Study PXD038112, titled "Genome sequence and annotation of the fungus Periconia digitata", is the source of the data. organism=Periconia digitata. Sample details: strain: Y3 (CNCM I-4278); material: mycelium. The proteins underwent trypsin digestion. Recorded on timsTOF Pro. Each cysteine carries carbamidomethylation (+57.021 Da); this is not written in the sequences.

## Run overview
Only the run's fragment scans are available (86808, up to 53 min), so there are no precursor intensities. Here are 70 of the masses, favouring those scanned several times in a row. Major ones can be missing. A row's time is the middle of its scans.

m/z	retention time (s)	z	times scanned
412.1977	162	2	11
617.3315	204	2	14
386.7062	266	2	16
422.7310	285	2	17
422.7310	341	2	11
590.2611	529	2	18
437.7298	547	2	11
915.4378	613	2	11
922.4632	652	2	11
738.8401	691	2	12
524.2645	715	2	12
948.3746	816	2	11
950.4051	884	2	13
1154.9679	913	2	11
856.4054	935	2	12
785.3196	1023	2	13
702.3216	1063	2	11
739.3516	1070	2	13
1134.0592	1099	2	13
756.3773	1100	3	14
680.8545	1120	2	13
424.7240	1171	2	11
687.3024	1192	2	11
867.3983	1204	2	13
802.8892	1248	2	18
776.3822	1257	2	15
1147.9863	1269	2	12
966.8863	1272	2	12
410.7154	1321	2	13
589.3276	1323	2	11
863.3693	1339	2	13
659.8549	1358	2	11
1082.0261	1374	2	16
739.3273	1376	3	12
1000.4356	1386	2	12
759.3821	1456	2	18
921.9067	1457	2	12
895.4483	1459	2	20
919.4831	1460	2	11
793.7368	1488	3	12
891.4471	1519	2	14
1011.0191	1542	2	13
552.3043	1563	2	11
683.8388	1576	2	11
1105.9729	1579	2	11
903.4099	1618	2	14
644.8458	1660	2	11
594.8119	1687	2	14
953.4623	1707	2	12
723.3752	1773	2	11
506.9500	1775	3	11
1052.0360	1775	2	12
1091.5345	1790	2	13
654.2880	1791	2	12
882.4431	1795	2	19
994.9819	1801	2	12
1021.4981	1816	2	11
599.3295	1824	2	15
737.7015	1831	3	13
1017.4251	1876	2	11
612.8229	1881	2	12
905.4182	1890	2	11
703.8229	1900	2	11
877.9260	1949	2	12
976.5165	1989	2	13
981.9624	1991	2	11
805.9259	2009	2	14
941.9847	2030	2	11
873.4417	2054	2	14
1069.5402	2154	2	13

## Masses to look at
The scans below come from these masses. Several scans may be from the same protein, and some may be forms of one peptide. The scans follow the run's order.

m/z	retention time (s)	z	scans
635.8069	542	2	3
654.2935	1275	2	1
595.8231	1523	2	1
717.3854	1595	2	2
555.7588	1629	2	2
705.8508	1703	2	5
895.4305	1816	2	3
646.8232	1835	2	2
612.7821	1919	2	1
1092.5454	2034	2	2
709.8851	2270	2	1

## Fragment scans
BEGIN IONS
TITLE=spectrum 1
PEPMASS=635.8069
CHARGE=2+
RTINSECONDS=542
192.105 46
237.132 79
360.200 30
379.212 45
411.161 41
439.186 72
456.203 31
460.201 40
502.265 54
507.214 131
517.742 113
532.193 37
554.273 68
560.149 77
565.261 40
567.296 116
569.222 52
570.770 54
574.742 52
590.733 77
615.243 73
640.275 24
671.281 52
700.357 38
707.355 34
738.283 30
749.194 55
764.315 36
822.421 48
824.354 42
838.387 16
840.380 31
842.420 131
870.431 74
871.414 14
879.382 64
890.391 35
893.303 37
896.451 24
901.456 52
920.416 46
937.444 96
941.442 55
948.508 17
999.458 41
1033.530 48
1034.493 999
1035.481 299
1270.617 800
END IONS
Best match: HVPPPSSGHNEL, highly likely
Fragment matches: 1034.493 = y10; 1270.617 = p; 517.742 = y10++; 937.444 = y9; 237.132 = b2; 920.416 = y9-NH3; 840.380 = y8; 896.451 = b9

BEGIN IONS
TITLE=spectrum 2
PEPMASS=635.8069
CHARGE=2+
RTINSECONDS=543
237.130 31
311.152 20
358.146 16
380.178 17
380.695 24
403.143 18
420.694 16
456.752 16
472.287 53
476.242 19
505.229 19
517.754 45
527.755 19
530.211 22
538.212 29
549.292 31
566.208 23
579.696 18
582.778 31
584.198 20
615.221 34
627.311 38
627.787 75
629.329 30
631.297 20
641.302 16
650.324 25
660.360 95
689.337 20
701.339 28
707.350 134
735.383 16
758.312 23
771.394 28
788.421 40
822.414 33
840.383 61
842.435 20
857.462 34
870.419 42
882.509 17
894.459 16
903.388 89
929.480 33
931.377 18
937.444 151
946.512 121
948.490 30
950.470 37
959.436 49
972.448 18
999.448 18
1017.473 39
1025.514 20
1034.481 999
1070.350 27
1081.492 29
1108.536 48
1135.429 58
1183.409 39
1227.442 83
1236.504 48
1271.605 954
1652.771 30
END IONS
Same precursor as scan 1 and at about the same time. Shared peaks include scan 1's b2, y8, y9, y10 and y10++.
Best match: HVPPPSSGHNEL, highly likely
Fragment matches: 1034.481 = y10; 937.444 = y9; 840.383 = y8; 517.754 = y10++; 1017.473 = y10-NH3; 627.311 = p-NH3++; 237.130 = b2; 420.694 = y8++

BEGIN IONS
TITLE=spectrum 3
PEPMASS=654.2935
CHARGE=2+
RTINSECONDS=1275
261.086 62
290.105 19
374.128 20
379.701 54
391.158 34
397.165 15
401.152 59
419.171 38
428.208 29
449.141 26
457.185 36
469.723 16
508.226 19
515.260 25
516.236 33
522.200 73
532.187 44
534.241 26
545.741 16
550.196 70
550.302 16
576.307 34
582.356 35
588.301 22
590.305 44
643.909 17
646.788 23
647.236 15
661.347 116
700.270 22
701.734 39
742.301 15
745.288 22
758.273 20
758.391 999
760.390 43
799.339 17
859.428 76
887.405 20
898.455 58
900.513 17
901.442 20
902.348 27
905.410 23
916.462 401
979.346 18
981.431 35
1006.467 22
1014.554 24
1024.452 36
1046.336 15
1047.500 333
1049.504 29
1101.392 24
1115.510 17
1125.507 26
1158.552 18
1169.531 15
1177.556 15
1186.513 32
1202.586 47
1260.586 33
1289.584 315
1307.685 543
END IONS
Best match: MEMGTPAVCGVR, highly likely
Fragment matches: 758.391 = y7; 916.462 = y9; 1047.500 = y10; 661.347 = y6; 522.200 = a5; 550.196 = b5; 261.086 = b2; 898.455 = y9-H2O; 379.701 = y7++; 590.305 = y5; 532.187 = b5-H2O; 700.270 = b7-H2O; 799.339 = b8-H2O

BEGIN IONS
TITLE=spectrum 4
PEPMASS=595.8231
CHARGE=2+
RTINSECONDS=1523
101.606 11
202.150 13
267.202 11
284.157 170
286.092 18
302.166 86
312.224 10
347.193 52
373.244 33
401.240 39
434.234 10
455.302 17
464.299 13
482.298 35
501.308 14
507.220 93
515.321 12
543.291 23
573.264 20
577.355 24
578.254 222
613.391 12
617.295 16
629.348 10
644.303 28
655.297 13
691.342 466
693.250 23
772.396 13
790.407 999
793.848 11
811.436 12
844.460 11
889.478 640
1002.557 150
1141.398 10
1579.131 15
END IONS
Best match: STLVVLACAEK, almost certain
Fragment matches: 790.407 = y7; 889.478 = y8; 691.342 = y6; 578.254 = y5; 284.157 = b3-H2O; 1002.557 = y9; 507.220 = y4; 302.166 = b3; 347.193 = y3; 401.240 = b4; 482.298 = b5-H2O; 373.244 = a4; 772.396 = y7-H2O; 613.391 = b6; 844.460 = b8

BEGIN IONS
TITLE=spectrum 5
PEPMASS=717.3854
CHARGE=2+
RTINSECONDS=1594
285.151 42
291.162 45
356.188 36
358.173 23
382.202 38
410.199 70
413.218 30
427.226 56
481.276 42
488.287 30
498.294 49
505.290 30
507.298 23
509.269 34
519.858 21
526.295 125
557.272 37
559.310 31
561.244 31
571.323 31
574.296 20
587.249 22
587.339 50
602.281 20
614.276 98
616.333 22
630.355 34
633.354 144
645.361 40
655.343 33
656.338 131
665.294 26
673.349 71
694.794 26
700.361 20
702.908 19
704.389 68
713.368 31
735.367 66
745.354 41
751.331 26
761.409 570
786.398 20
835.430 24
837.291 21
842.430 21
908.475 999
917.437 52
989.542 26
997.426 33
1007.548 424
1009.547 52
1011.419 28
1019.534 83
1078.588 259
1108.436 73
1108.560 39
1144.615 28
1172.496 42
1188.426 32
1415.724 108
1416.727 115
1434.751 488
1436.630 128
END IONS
Best match: LGNAAVFGAGATIGSK, almost certain
Fragment matches: 908.475 = y10; 761.409 = y9; 1007.548 = y11; 1078.588 = y12; 633.354 = y7; 656.338 = b7-NH3; 526.295 = b6; 673.349 = b7; 410.199 = b5-NH3; 704.389 = y8; 427.226 = b5; 291.162 = y3; 285.151 = b3; 356.188 = b4; 509.269 = b6-NH3; 655.343 = b7-H2O; 713.368 = b8-NH3; 559.310 = y6-NH3; 505.290 = y5; 989.542 = y11-H2O; 616.333 = y7-NH3

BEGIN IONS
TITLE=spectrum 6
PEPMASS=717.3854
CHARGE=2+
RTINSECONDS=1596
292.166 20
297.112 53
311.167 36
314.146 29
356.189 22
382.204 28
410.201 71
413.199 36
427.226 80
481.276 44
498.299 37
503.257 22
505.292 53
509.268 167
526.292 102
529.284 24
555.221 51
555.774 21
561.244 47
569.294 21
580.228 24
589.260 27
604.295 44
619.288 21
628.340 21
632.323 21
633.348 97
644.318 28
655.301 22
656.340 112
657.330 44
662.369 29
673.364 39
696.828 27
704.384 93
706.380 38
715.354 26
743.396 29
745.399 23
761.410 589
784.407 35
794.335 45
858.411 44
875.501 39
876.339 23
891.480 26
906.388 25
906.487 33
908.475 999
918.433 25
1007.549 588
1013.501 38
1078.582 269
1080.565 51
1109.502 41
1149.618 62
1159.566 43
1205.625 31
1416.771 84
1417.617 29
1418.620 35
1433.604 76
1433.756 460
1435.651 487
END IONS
Same precursor as scan 5 and at about the same time. Recurring here: that scan's b7, y5, y7, y8, y9, y10, y11 and y12.
Best match: LGNAAVFGAGATIGSK, almost certain
Fragment matches: 908.475 = y10; 761.410 = y9; 1007.549 = y11; 1433.756 = p; 1078.582 = y12; 509.268 = b6-NH3; 656.340 = b7-NH3; 526.292 = b6; 633.348 = y7; 704.384 = y8; 427.226 = b5; 410.201 = b5-NH3; 1149.618 = y13; 505.292 = y5; 673.364 = b7; 1013.501 = b12-NH3; 498.299 = a6; 743.396 = y9-H2O; 356.189 = b4; 632.323 = y14++

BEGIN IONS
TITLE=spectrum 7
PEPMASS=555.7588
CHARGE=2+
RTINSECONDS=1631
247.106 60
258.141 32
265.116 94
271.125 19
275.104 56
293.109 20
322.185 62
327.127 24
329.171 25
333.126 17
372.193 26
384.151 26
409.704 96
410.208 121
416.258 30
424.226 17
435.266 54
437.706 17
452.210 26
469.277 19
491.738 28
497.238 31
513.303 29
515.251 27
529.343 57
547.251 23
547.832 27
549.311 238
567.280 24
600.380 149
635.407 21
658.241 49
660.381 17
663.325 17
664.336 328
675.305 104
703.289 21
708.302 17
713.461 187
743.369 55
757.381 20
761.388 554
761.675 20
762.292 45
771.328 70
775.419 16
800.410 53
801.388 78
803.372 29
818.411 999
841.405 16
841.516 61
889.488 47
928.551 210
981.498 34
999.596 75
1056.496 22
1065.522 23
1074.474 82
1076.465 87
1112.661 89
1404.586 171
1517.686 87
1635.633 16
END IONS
Best match: EYGPDNIFR, almost certain
Fragment matches: 818.411 = y7; 761.388 = y6; 664.336 = y5; 549.311 = y4; 409.704 = y7++; 265.116 = a2; 801.388 = y7-NH3; 771.328 = b7-H2O; 322.185 = y2; 275.104 = b2-H2O; 743.369 = y6-H2O; 435.266 = y3; 800.410 = y7-H2O; 658.241 = b6-H2O; 372.193 = y6-H2O++; 384.151 = int(GPDN); 327.127 = int(PDN); 547.251 = p-NH3++; 293.109 = b2

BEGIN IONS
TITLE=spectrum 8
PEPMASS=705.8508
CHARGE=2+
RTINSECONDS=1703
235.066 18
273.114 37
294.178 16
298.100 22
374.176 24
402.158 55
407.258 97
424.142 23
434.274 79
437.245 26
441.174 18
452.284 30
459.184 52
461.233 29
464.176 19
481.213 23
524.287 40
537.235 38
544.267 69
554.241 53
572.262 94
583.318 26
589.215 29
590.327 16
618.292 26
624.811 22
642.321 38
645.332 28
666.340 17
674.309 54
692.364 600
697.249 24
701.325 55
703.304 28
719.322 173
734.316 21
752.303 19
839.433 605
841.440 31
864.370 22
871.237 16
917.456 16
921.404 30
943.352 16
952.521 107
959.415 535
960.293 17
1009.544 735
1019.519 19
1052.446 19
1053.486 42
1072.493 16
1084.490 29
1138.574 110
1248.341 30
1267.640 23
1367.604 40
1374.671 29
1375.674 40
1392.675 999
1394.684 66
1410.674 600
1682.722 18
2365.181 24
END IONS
Best match: SGQEGIFPASYVR, almost certain
Fragment matches: 1009.544 = y9; 839.433 = y7; 692.364 = y6; 719.322 = b7; 1138.574 = y10; 952.521 = y8; 572.262 = b6; 544.267 = a6; 402.158 = b4; 701.325 = b7-H2O; 554.241 = b6-H2O; 459.184 = b5; 524.287 = y4; 273.114 = b3; 437.245 = y3; 624.811 = y11-H2O++; 441.174 = b5-H2O
Another precursor seems to contribute: QPLLPEDEWQR/2 at m/z 705.84, with 452.284 = b4; 618.292 = y4; 959.415 = y7; 1072.493 = y8

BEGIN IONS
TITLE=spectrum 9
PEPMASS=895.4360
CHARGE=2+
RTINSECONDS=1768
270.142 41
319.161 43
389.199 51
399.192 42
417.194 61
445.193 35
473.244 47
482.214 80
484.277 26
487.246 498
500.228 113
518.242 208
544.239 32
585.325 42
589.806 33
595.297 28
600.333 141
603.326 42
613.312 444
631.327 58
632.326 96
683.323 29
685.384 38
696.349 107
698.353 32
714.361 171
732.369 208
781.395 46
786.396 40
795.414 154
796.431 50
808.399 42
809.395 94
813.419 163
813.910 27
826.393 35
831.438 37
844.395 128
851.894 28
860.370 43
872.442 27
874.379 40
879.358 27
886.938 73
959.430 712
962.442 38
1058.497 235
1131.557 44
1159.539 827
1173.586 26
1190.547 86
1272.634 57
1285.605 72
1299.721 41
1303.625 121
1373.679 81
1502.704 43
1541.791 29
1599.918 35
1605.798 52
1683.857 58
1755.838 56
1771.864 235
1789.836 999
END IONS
Best match: SSIETITVDEDLPADGK, almost certain
Fragment matches: 1159.539 = y11; 959.430 = y9; 487.246 = y5; 613.312 = b6-H2O; 1058.497 = y10; 732.369 = b7; 518.242 = b5; 714.361 = b7-H2O; 813.419 = b8-H2O; 600.333 = y6; 844.395 = y8; 1303.625 = b12; 500.228 = b5-H2O; 1190.547 = b11; 1373.679 = y13; 886.938 = p-NH3++; 1285.605 = b12-H2O; 417.194 = b4; 631.327 = b6; 1272.634 = y12; 389.199 = a4; 319.161 = y3; 1502.704 = y14; 399.192 = b4-H2O; 808.399 = y15++; 270.142 = b3-H2O; 831.438 = b8; 826.393 = y8-H2O; 445.193 = int(TVDE)

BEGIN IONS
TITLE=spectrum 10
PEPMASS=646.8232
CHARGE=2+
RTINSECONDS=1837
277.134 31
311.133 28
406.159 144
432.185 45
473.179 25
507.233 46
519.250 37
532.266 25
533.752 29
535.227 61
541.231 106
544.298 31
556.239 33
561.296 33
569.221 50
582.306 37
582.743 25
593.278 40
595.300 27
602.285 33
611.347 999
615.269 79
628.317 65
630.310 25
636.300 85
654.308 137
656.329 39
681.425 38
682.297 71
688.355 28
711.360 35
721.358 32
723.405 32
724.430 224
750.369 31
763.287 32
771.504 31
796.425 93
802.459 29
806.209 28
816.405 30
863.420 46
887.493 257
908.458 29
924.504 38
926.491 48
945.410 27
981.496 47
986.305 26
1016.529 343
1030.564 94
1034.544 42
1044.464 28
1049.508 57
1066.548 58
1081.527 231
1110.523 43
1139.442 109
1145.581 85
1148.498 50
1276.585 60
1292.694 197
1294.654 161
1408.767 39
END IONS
Best match: FEEYLPEPIR, almost certain
Fragment matches: 611.347 = y5; 1016.529 = y8; 887.493 = y7; 724.430 = y6; 406.159 = b3; 654.308 = a5; 1145.581 = y9; 682.297 = b5; 569.221 = b4

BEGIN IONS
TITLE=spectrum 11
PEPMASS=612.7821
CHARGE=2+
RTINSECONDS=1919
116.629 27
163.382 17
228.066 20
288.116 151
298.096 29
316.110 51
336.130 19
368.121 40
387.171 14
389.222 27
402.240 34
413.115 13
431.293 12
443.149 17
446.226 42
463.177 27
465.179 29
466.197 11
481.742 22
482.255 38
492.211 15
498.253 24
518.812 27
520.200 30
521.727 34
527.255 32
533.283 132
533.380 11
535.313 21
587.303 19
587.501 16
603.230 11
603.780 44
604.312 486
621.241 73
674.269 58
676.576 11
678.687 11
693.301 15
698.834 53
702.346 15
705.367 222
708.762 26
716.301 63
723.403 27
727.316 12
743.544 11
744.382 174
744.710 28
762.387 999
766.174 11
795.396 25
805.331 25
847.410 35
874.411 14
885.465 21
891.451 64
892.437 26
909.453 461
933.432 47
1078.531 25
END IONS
Best match: (+42.01)-SDAFGTAMINR, almost certain
Fragment matches: 762.387 = y7; 604.312 = y5; 909.453 = y8; 705.367 = y6; 744.382 = y7-H2O; 288.116 = a3; 533.283 = y4; 621.241 = b6; 891.451 = y8-H2O; 674.269 = b7-H2O; 316.110 = b3; 603.780 = p-H2O++; 446.226 = y8-H2O++; 402.240 = y3; 520.200 = b5; 298.096 = b3-H2O; 463.177 = b4; 892.437 = y8-NH3; 481.742 = y9-H2O++; 587.303 = y5-NH3; 603.230 = b6-H2O

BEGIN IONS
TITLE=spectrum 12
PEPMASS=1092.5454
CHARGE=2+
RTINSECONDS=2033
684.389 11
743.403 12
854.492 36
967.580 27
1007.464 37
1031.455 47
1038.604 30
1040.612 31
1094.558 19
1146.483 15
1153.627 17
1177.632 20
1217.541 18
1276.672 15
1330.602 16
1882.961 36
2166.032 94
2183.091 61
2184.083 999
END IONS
Best match: ITLIENGILADPNPSDASESK, highly likely
Fragment matches: 2184.083 = p; 1031.455 = y10; 854.492 = b8; 1038.604 = b10; 967.580 = b9; 1153.627 = b11; 1330.602 = y13; 1146.483 = y11; 684.389 = b6

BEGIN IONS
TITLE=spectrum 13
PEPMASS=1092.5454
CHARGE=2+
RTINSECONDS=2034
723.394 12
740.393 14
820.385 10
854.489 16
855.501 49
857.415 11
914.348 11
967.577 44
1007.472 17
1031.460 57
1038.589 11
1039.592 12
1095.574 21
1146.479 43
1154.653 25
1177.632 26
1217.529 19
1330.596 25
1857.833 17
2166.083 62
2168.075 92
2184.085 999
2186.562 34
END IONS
Same precursor as scan 12 and at about the same time. Shared peaks include scan 12's b8, b9, y10, y11 and y13.
Best match: ITLIENGILADPNPSDASESK, about even
Fragment matches: 2184.085 = p; 1031.460 = y10; 967.577 = b9; 1146.479 = y11; 1330.596 = y13; 1217.529 = y12; 854.489 = b8; 723.394 = b7-H2O

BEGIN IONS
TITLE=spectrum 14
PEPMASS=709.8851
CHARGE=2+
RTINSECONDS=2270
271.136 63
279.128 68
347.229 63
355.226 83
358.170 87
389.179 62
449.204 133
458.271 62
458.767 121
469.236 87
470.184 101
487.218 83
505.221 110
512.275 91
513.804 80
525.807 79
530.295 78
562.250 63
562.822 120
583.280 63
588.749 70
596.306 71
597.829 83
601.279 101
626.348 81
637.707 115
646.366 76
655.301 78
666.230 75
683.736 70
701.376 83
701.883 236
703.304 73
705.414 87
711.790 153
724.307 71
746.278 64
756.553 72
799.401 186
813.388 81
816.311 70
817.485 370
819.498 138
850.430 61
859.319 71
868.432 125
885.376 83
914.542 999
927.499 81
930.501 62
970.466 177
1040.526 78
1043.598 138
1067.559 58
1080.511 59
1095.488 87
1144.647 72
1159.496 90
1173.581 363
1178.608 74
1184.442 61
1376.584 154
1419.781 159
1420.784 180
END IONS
Best match: EFVEPPTLLAFR, highly likely
Fragment matches: 914.542 = y8; 817.485 = y7; 1043.598 = y9; 562.822 = y10-H2O++; 505.221 = b4; 358.170 = b3-H2O; 487.218 = b4-H2O; 701.376 = p-NH3++

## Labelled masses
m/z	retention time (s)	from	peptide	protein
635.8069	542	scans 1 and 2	HVPPPSSGHNEL	Glucosidase 2 subunit beta (A0A9W4USI1)
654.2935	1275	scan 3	MEMGTPAVCGVR	Glucosidase 2 subunit beta (A0A9W4USI1)
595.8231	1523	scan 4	STLVVLACAEK	Glucosidase 2 subunit beta (A0A9W4USI1)
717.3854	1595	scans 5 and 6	LGNAAVFGAGATIGSK	SH3 domain-containing protein (A0A9W4U6P5)
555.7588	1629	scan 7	EYGPDNIFR	Glucosidase 2 subunit beta (A0A9W4USI1)
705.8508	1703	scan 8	SGQEGIFPASYVR	SH3 domain-containing protein (A0A9W4U6P5)
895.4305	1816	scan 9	SSIETITVDEDLPADGK	Glucosidase 2 subunit beta (A0A9W4USI1)
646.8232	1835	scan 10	FEEYLPEPIR	Glucosidase 2 subunit beta (A0A9W4USI1)
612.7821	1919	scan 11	(+42.01)-SDAFGTAMINR	SH3 domain-containing protein (A0A9W4U6P5)
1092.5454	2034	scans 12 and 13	ITLIENGILADPNPSDASESK	Glucosidase 2 subunit beta (A0A9W4USI1)
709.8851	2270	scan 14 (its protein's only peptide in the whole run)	EFVEPPTLLAFR	Uncharacterized protein (A0A9W4U2W2) (rests on one peptide)

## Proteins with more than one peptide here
- Scans 1, 2, 3, 4, 7, 9, 10 and 12: 7 peptides of Glucosidase 2 subunit beta (PDIGIT_LOCUS13337, A0A9W4USI1). These scans cover residues 389-398, 410-430, 463-471, 512-528, 553-563, 579-590 and 594-605 of its 605 residues. Scan 13 may belong here too.
- Scans 5, 6, 8 and 11: 3 peptides of SH3 domain-containing protein (PDIGIT_LOCUS3323, A0A9W4U6P5). These scans cover residues 2-12, 152-164 and 215-230 of its 236 residues.